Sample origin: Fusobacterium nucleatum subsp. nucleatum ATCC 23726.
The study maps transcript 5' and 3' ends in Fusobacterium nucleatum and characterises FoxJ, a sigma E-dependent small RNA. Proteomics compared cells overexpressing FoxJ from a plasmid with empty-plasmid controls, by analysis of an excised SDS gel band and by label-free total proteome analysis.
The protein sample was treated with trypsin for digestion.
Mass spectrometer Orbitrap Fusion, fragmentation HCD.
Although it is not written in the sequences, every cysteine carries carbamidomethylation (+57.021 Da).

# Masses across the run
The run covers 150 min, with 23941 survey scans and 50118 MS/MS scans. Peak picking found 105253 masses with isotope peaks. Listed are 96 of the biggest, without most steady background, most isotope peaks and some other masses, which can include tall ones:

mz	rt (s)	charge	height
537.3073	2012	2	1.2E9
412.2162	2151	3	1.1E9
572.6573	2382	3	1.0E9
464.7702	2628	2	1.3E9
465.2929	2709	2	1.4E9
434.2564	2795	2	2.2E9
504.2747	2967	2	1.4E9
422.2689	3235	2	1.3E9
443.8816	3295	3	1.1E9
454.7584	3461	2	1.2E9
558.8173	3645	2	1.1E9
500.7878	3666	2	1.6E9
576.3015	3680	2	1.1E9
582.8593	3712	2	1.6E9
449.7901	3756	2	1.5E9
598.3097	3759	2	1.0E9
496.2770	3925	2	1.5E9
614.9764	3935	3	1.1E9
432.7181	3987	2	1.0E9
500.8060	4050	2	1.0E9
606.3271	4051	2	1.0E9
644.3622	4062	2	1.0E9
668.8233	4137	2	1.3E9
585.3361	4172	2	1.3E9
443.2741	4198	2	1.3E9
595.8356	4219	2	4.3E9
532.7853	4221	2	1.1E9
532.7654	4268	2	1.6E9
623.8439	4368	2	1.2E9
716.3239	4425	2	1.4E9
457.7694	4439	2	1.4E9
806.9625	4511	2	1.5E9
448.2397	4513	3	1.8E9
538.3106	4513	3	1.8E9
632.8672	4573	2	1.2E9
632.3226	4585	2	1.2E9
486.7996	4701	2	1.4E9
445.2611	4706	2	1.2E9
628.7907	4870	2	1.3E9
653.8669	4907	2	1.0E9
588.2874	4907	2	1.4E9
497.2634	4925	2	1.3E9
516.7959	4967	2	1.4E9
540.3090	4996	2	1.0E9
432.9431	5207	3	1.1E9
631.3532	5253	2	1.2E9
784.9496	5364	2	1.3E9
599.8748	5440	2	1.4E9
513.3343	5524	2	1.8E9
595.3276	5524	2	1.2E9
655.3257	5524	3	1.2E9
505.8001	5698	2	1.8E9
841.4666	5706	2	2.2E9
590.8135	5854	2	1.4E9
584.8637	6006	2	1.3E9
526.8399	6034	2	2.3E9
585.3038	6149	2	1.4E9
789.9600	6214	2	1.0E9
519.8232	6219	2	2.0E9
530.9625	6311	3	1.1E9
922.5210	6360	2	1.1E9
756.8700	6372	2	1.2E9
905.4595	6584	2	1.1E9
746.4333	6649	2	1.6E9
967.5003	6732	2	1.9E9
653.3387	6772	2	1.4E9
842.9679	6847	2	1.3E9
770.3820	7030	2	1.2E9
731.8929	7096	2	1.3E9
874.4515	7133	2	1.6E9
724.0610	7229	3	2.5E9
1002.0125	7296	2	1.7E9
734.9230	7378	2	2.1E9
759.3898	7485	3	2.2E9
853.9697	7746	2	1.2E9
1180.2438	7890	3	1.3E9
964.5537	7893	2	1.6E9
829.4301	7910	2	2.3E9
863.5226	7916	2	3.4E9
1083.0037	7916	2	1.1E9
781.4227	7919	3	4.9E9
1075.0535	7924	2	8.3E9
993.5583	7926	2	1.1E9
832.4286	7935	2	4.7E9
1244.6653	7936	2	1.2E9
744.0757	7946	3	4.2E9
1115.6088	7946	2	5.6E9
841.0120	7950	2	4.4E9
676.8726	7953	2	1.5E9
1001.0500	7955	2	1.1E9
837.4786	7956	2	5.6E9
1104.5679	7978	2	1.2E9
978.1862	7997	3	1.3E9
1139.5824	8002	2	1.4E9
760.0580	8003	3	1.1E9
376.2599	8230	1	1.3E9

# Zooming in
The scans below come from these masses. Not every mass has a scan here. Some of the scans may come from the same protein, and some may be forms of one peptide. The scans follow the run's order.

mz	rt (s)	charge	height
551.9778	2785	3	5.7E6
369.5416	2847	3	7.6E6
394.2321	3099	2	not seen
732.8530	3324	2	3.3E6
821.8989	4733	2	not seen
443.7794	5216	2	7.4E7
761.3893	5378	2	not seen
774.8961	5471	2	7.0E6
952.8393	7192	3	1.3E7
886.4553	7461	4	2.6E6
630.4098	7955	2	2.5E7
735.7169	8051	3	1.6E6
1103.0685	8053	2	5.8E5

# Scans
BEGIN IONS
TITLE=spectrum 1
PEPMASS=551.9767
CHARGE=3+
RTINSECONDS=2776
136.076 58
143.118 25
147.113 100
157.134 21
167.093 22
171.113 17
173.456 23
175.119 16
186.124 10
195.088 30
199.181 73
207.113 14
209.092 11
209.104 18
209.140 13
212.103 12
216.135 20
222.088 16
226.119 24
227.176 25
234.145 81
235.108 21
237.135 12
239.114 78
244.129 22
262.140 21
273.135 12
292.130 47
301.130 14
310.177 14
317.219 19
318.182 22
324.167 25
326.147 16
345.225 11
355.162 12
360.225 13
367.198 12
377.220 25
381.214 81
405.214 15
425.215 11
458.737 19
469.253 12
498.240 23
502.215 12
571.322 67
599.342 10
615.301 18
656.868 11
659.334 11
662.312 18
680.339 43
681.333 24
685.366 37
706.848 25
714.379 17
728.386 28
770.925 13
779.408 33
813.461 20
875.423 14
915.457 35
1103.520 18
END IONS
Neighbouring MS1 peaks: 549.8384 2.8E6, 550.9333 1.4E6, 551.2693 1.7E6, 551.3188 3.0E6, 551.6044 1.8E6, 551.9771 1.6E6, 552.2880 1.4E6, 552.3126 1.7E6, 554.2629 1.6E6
Ions assigned: {"y1 +K": 147.113, "y3 +NV": 360.225, "y5 +PN": 571.322, "y6 +N": 685.366, "y7 +K": 813.461, "y11++": 656.868, "y12++ +D": 714.379, "y13++ +L": 770.925, "b2 +LL": 227.176, "b5 +DKE": 599.342, "b6 +E": 728.386, "a2": 199.181, "int NPN": 326.147, "int PNNV": 425.215, "int DKEE": 502.215}
First choice: LLDKEEIKNPNNVK
Confidence: secure
Runners-up: none
Source protein: 3-deoxy-manno-octulosonate cytidylyltransferase (kdsB, Q8RFA8) (or a close relative)

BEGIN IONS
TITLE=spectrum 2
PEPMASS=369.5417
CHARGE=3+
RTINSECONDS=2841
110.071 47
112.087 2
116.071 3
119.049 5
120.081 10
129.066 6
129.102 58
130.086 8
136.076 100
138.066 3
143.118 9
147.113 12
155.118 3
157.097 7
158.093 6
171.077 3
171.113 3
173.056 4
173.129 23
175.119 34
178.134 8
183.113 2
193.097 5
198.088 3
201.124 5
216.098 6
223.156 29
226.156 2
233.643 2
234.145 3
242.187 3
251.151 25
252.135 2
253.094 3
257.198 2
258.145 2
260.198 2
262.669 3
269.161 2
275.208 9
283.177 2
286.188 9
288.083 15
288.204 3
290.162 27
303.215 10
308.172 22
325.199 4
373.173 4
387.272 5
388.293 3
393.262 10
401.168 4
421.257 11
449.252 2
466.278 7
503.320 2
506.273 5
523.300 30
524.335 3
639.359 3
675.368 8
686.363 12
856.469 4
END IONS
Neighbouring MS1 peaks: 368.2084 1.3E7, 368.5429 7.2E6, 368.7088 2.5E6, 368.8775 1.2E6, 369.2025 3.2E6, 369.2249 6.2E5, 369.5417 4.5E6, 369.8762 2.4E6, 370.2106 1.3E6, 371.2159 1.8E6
Ions assigned: {"y1 +R": 175.119, "y2 +K": 303.215, "y3 +Y": 466.278, "y3++": 233.643, "y4 +G": 523.300, "y5 +Y": 686.363, "y7 +GI": 856.469, "b2 +HI": 251.151, "b3 +G": 308.172, "b4 +I": 421.257, "y1-NH3": 158.093, "y2-NH3": 286.188, "y3-NH3": 449.252, "y4-NH3": 506.273, "b3-H2O": 290.162, "a2": 223.156, "a4": 393.262, "int IG-CO": 143.118, "int IG": 171.113, "imm(H)": 110.071, "imm(R-NH3)": 112.087, "imm(Y)": 136.076}
First choice: HIGIYGYKR
Confidence: secure
Runners-up: none
Source protein: 3-deoxy-manno-octulosonate cytidylyltransferase (kdsB, Q8RFA8)

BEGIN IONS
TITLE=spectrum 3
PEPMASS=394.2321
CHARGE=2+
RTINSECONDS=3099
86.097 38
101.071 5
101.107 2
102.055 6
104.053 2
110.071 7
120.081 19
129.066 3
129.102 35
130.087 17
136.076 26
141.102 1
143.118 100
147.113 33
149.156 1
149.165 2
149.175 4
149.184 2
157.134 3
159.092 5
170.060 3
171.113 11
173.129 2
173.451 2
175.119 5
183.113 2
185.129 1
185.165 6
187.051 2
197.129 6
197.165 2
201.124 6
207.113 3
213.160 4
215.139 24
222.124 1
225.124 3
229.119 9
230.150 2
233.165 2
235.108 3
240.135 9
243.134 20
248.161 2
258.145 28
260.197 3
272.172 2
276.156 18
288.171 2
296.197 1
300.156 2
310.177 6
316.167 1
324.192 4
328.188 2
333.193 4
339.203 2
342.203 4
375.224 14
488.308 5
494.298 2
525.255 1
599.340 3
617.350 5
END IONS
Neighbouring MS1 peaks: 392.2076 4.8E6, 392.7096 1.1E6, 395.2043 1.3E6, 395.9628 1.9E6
Ions assigned: {"y1 +K": 147.113, "y2 +E": 276.156, "y3 +V": 375.224, "y4 +I": 488.308, "y5 +E": 617.350, "b2 +GI": 171.113, "b3 +E": 300.156, "y1-H2O": 129.102, "y1-NH3": 130.087, "y2-H2O": 258.145, "y5-H2O": 599.340, "b5-H2O": 494.298, "a2": 143.118, "int IV-CO": 185.165, "int VE-CO": 201.124, "int IV": 213.160, "int IE-CO": 215.139, "int IE-H2O": 225.124, "int VE": 229.119, "int IE": 243.134, "int EIV-H2O": 324.192, "int EIV": 342.203, "imm(L/I)": 86.097, "imm(K)": 101.107, "imm(E)": 102.055}
First choice: GIEIVEK
Confidence: favoured
Runners-up: none

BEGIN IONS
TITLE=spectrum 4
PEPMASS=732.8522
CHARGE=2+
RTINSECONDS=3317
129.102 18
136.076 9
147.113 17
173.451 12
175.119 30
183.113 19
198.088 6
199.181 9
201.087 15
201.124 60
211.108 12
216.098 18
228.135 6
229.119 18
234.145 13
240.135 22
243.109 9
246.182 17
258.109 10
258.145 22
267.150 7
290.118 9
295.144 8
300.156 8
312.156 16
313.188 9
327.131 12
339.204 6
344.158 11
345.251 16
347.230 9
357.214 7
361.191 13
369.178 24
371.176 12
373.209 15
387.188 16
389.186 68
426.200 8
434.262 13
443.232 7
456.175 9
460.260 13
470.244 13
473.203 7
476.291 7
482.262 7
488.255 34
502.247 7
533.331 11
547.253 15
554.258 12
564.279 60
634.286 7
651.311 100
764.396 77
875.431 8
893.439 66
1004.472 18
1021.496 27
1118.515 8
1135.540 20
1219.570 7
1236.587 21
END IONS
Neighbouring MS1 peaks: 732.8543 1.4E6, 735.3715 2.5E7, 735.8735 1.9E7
Ions assigned: {"y1 +R": 175.119, "y4 +PYE": 564.279, "y5 +S": 651.311, "y6 +I": 764.396, "y7 +E": 893.439, "y8 +Q": 1021.496, "y9 +N": 1135.540, "y10 +T": 1236.587, "b2 +EV": 229.119, "y4-NH3": 547.253, "y5-NH3": 634.286, "y7-H2O": 875.431, "y8-NH3": 1004.472, "y8-H2O++": 502.247, "y9-NH3": 1118.515, "y10-NH3": 1219.570, "b2-H2O": 211.108, "b3-H2O": 312.156, "b4-H2O": 426.200, "b5-H2O": 554.258, "a2": 201.124, "int TN-H2O": 198.088, "int TN": 216.098, "int NQ": 243.109, "int QE": 258.109, "int TNQ": 344.158, "int TNQE": 473.203, "imm(Y)": 136.076}
First choice: EVTNQEISPYER
Confidence: secure
Runners-up: none
Source protein: Transporter, MotA/TolQ/ExbB proton channel family protein (HMPREF0397_0654, D5RBR9)

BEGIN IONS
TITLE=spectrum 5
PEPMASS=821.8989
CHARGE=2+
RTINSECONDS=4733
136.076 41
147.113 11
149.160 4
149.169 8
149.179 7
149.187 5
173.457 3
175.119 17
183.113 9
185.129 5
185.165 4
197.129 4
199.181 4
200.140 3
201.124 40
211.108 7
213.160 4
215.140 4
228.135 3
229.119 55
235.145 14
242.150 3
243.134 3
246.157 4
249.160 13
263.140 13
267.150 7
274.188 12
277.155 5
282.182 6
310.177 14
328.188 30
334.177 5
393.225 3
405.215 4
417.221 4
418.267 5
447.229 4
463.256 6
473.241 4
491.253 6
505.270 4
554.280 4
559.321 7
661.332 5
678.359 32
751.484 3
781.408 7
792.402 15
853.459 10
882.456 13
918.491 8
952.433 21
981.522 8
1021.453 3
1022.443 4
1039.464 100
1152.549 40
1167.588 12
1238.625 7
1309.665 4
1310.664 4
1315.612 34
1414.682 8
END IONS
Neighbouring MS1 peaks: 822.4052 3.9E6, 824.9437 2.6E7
Ions assigned: {"y1 +R": 175.119, "y2 +A": 246.157, "y3 +F": 393.225, "y6 +PST": 678.359, "y7 +N": 792.402, "y8 +C": 952.433, "y9 +S": 1039.464, "y10 +I": 1152.549, "y11 +Y": 1315.612, "y12 +V": 1414.682, "b2 +EV": 229.119, "b3 +V": 328.188, "b4 +Y": 491.253, "y6-NH3": 661.332, "y9-H2O": 1021.453, "y9-NH3": 1022.443, "b2-H2O": 211.108, "b3-H2O": 310.177, "b4-H2O": 473.241, "a2": 201.124, "a4": 463.256, "int VY-CO": 235.145, "int YI-CO": 249.160, "int VY": 263.140, "int YI": 277.155, "imm(Y)": 136.076}
First choice: EVVYISCNPSTFAR
Confidence: secure
Runners-up: none
Source protein: Uncharacterized RNA methyltransferase FN1713 (FN1713, Q8R5Z8)

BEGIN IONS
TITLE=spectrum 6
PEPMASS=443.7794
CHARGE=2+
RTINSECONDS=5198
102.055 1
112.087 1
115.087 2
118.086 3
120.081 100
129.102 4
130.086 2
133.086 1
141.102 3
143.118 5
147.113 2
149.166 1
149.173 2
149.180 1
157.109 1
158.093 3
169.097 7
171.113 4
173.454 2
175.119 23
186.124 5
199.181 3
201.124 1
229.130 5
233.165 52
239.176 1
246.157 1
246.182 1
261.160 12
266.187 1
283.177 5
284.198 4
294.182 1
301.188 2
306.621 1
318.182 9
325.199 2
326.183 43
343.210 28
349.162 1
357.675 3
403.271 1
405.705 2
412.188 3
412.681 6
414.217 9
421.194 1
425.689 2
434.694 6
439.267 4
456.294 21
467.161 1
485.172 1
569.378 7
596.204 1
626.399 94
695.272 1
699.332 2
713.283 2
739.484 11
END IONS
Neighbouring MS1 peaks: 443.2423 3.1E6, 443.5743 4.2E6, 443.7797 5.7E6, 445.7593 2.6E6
Ions assigned: {"y1 +R": 175.119, "y2 +A": 246.157, "y3 +P": 343.210, "y4 +I": 456.294, "y5 +I": 569.378, "y6 +G": 626.399, "y7 +L": 739.484, "b2 +FL": 261.160, "b3 +G": 318.182, "y1-H2O": 157.109, "y1-NH3": 158.093, "y2-NH3": 229.130, "y3-H2O": 325.199, "y3-NH3": 326.183, "y4-NH3": 439.267, "a2": 233.165, "int PA-CO": 141.102, "int LG-CO": 143.118, "int PA": 169.097, "int LG": 171.113, "int LGI": 284.198, "imm(R-NH3)": 112.087, "imm(F)": 120.081}
First choice: FLGIIPAR
Confidence: secure
Runners-up: none
Source protein: 3-deoxy-manno-octulosonate cytidylyltransferase (kdsB, Q8RFA8)

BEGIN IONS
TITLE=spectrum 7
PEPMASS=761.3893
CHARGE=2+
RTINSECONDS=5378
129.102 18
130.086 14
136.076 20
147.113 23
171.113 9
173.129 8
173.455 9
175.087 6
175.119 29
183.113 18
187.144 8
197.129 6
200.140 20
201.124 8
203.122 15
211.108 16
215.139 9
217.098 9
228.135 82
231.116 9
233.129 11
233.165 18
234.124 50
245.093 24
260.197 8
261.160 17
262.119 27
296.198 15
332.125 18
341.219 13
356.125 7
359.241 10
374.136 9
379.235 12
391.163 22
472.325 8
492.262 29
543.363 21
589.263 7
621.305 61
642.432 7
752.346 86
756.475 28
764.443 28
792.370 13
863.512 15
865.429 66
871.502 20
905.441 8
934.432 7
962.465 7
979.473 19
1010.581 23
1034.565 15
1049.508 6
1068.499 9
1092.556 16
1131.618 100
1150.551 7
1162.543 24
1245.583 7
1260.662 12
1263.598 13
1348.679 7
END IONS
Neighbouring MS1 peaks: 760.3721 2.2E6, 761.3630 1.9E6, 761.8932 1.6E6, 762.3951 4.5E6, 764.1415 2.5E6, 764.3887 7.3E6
Ions assigned: {"y1 +R": 175.119, "y3 +IA": 359.241, "y4 +I": 472.325, "y5 +A": 543.363, "y6 +V": 642.432, "y7 +N": 756.475, "y8 +D": 871.502, "y9 +Y": 1034.565, "y10 +P": 1131.618, "y11 +E": 1260.662, "b2 +NF": 262.119, "b3 +E": 391.163, "b2-NH3": 245.093, "b3-NH3": 374.136, "a2": 234.124, "int PYDNV": 589.263, "imm(Y)": 136.076}
First choice: NFEPYDNVAIIAR
Confidence: secure
Runners-up: none
Source protein: DNA 3'-5' helicase (HMPREF0397_0882, D5RCE7)

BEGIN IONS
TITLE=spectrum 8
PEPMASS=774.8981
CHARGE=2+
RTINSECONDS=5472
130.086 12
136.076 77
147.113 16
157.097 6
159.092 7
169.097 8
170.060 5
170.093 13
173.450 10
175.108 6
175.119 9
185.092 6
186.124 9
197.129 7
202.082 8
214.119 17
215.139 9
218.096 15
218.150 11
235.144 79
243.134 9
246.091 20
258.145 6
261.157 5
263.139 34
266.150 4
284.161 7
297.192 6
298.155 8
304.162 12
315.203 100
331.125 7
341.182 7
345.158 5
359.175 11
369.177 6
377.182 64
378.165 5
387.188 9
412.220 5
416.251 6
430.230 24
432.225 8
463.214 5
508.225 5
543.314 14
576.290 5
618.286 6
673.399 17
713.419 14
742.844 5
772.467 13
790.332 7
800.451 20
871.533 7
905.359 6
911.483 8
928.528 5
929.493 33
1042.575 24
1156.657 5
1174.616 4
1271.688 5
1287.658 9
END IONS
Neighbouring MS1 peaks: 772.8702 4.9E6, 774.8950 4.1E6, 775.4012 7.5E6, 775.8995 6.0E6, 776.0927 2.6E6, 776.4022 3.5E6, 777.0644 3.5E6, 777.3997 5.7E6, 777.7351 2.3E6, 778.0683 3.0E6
Ions assigned: {"y1 +K": 147.113, "y2 +N": 261.157, "y4 +SD": 463.214, "b2 +NS": 202.082, "b3 +E": 331.125, "y1-NH3": 130.086}
First choice: NSELSVIETISDNK
Confidence: favoured
Runners-up: none
Source protein: DNA 3'-5' helicase (HMPREF0397_0882, D5RCE7), if the peptide is right
Probable co-eluting peptide: YVNMIESGIIDPAK (2+), giving y2 218.150, b2 263.139, y3 315.203, b3 377.182, y4 430.230, b4 508.225, y5 543.314, y7 713.419, y8 800.451, y9 929.493, y10 1042.575, y12 1287.658

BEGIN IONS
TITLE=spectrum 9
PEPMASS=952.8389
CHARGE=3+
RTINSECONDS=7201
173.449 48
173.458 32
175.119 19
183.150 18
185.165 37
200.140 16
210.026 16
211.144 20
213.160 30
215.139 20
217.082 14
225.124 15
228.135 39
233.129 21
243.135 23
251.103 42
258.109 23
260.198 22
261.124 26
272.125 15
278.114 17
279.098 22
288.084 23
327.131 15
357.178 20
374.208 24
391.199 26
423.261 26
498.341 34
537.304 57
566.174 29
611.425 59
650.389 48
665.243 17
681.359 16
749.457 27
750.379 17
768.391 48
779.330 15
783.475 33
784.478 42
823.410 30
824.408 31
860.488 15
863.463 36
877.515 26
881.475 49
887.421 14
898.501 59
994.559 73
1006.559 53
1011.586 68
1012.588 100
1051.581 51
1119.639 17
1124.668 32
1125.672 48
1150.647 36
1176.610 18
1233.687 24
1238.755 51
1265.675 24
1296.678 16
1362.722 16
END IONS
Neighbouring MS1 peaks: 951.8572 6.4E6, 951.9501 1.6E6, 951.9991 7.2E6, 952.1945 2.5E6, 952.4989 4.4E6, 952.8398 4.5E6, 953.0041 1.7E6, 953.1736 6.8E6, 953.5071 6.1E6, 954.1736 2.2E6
Ions assigned: {"y2 +IK": 260.198, "y3 +Y": 423.261, "y4 +N": 537.304, "y5 +I": 650.389, "y6 +V": 749.457, "y7 +Q": 877.515, "y8 +E": 1006.559, "y9 +L": 1119.639, "y10 +N": 1233.687, "y11 +E": 1362.722, "b2 +VL": 213.160, "b6": 681.359, "b7 +S": 768.391, "b8 +L": 881.475, "b9 +I": 994.559, "b10 +G": 1051.581, "b11 +V": 1150.647, "b12 +D": 1265.675, "y7-NH3": 860.488, "b7-H2O": 750.379, "b8-H2O": 863.463, "a2": 185.165, "int GVD": 272.125, "int ENL": 357.178, "int INY": 391.199}
First choice: VLETTHSLIGVDTQENLEQVINYIK
Confidence: secure
Runners-up: none
Source protein: 3-deoxy-manno-octulosonate cytidylyltransferase (kdsB, Q8RFA8)

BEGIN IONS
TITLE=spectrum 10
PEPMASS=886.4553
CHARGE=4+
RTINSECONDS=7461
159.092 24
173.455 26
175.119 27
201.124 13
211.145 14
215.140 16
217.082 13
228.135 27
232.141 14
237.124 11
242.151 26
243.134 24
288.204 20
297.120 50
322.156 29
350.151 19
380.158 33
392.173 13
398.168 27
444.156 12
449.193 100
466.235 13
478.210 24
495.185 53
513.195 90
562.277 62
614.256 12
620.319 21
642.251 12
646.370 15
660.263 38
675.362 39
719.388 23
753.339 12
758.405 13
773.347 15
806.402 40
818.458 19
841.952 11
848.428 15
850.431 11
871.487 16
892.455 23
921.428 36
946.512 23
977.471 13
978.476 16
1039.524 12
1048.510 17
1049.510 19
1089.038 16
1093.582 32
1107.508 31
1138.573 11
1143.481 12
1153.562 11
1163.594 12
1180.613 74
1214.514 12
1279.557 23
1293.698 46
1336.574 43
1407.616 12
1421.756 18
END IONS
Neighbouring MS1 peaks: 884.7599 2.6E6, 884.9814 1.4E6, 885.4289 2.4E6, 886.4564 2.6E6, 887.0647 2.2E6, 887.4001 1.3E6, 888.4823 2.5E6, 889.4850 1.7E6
Ions assigned: {"y4": 466.235, "y9": 892.455, "y10 +F": 1039.524, "y11 +N": 1153.562, "b7": 758.405, "b8 +I": 871.487, "b19++": 1089.038, "b20++ +V": 1138.573, "y3-H2O++": 159.092}
First choice: KSNLDSLIVATDDERIYNEVINFGGQAIMTSK picked at isotope +1
Confidence: probable
Runners-up: none
Source protein: 3-deoxy-manno-octulosonate cytidylyltransferase (kdsB, Q8RFA8)

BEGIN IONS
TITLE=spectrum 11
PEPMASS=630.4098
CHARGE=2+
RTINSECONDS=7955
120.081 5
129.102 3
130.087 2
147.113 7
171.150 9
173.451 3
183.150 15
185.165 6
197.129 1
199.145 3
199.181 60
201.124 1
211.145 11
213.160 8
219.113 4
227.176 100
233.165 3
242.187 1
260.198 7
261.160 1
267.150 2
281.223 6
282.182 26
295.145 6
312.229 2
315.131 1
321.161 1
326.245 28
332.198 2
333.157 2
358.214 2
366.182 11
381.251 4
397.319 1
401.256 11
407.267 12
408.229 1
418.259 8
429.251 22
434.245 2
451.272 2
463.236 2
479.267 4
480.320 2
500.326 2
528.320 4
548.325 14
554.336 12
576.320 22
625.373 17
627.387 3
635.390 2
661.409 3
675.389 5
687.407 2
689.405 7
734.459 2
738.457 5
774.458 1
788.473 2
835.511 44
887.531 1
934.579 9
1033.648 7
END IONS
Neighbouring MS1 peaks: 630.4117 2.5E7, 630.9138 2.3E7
Ions assigned: {"y1 +K": 147.113, "y2 +I": 260.198, "y3 +F": 407.267, "y4 +F": 554.336, "y5 +A": 625.373, "y6 +I": 738.457, "y7 +P": 835.511, "y7++": 418.259, "y8 +V": 934.579, "y9 +V": 1033.648, "b2 +LL": 227.176, "b3 +V": 326.245, "y1-H2O": 129.102, "y1-NH3": 130.087, "y2-H2O": 242.187, "a2": 199.181, "int VV-CO": 171.150, "int PI-CO": 183.150, "int LV-CO": 185.165, "int VP": 197.129, "int VV": 199.145, "int PI": 211.145, "int LV": 213.160, "int AF": 219.113, "int FI-CO": 233.165, "int FI": 261.160, "int FF-CO": 267.150, "int PIA": 282.182, "int FF": 295.145, "int LVV": 312.229, "int IAF": 332.198, "int AFF": 366.182, "int VPIA": 381.251, "int FFI": 408.229, "int PIAF": 429.251, "int IAFF": 479.267, "int PIAFF": 576.320, "int PIAFFI": 689.405, "imm(F)": 120.081}
First choice: LLVVPIAFFIK
Confidence: secure
Runners-up: none
Source protein: Hydrolase, NUDIX family (HMPREF0397_1606, D5REH1)

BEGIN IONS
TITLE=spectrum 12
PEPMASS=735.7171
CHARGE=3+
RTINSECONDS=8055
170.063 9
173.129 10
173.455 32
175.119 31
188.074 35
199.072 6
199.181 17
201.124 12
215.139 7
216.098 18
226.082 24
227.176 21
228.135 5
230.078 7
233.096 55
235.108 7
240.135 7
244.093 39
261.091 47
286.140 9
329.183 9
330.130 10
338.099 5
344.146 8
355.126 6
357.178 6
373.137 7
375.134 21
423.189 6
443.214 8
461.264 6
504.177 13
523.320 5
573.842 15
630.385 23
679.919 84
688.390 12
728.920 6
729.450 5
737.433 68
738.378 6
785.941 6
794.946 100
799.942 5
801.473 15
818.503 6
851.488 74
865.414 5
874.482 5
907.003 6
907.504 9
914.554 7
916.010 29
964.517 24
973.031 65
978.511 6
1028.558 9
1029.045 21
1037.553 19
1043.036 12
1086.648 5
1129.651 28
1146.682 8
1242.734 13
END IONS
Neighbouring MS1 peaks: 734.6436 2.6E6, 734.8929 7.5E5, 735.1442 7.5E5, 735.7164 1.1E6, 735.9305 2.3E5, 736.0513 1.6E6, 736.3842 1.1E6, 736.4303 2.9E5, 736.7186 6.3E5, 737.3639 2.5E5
Ions assigned: {"y1 +R": 175.119, "y6": 818.503, "y8++ +NI": 523.320, "y9 +T": 1146.682, "y9++": 573.842, "y10++ +I": 630.385, "y11++ +V": 679.919, "y12++ +D": 737.433, "y13++ +D": 794.946, "y14++ +I": 851.488, "y15++ +E": 916.010, "y16++ +N": 973.031, "y17++ +E": 1037.553, "b2 +ME": 261.091, "b3 +N": 375.134, "b4 +E": 504.177, "y3-NH3": 461.264, "y5-NH3": 688.390, "y6-NH3": 801.473, "y7-NH3": 914.554, "y9-NH3": 1129.651, "y10-NH3": 1242.734, "y12-NH3++": 728.920, "y13-H2O++": 785.941, "y15-H2O++": 907.003, "y15-NH3++": 907.504, "y16-NH3++": 964.517, "y17-NH3++": 1029.045, "a2": 233.096, "int II-CO": 199.181, "int IT": 215.139, "int TN": 216.098, "int EN-H2O": 226.082, "int II": 227.176, "int NI": 228.135, "int EN": 244.093, "int ITN": 329.183, "int DDV": 330.130, "int IDD": 344.146, "int ENE-H2O": 355.126, "int NEI": 357.178, "int ENE": 373.137, "int IDDV": 443.214}
First choice: MENEIDDVITNIINIFRR
Confidence: secure
Runners-up: none
Source protein: Transporter, MotA/TolQ/ExbB proton channel family protein (HMPREF0397_0654, D5RBR9)

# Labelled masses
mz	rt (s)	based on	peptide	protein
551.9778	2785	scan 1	LLDKEEIKNPNNVK	kdsB (or a close relative)
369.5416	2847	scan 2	HIGIYGYKR	kdsB
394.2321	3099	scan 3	GIEIVEK (uncertain)	-
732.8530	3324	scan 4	EVTNQEISPYER	Transporter, MotA/TolQ/ExbB proton channel family protein (D5RBR9)
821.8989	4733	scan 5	EVVYISCNPSTFAR	FN1713
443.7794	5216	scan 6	FLGIIPAR	kdsB
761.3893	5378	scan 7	NFEPYDNVAIIAR	DNA 3'-5' helicase (D5RCE7)
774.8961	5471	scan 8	NSELSVIETISDNK (uncertain)	DNA 3'-5' helicase (D5RCE7), if the peptide is right
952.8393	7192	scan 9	VLETTHSLIGVDTQENLEQVINYIK	kdsB
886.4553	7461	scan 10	KSNLDSLIVATDDERIYNEVINFGGQAIMTSK picked at isotope +1	kdsB
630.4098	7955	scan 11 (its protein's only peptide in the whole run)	LLVVPIAFFIK	Hydrolase, NUDIX family (D5REH1) (rests on one peptide)
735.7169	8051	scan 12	MENEIDDVITNIINIFRR	Transporter, MotA/TolQ/ExbB proton channel family protein (D5RBR9)
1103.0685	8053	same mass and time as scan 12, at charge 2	MENEIDDVITNIINIFRR	Transporter, MotA/TolQ/ExbB proton channel family protein (D5RBR9)

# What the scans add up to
- Scans 1, 2, 6, 9 and 10: 5 peptides of 3-deoxy-manno-octulosonate cytidylyltransferase (kdsB, Q8RFA8). These scans cover residues 3-10, 39-70, 129-142, 173-181 and 215-239 of its 245 residues. 1 of the peptides could also come from a close relative.
- Scans 4 and 12: 2 peptides of Transporter, MotA/TolQ/ExbB proton channel family protein (HMPREF0397_0654, D5RBR9). These scans cover residues 97-108 and 185-202 of its 202 residues.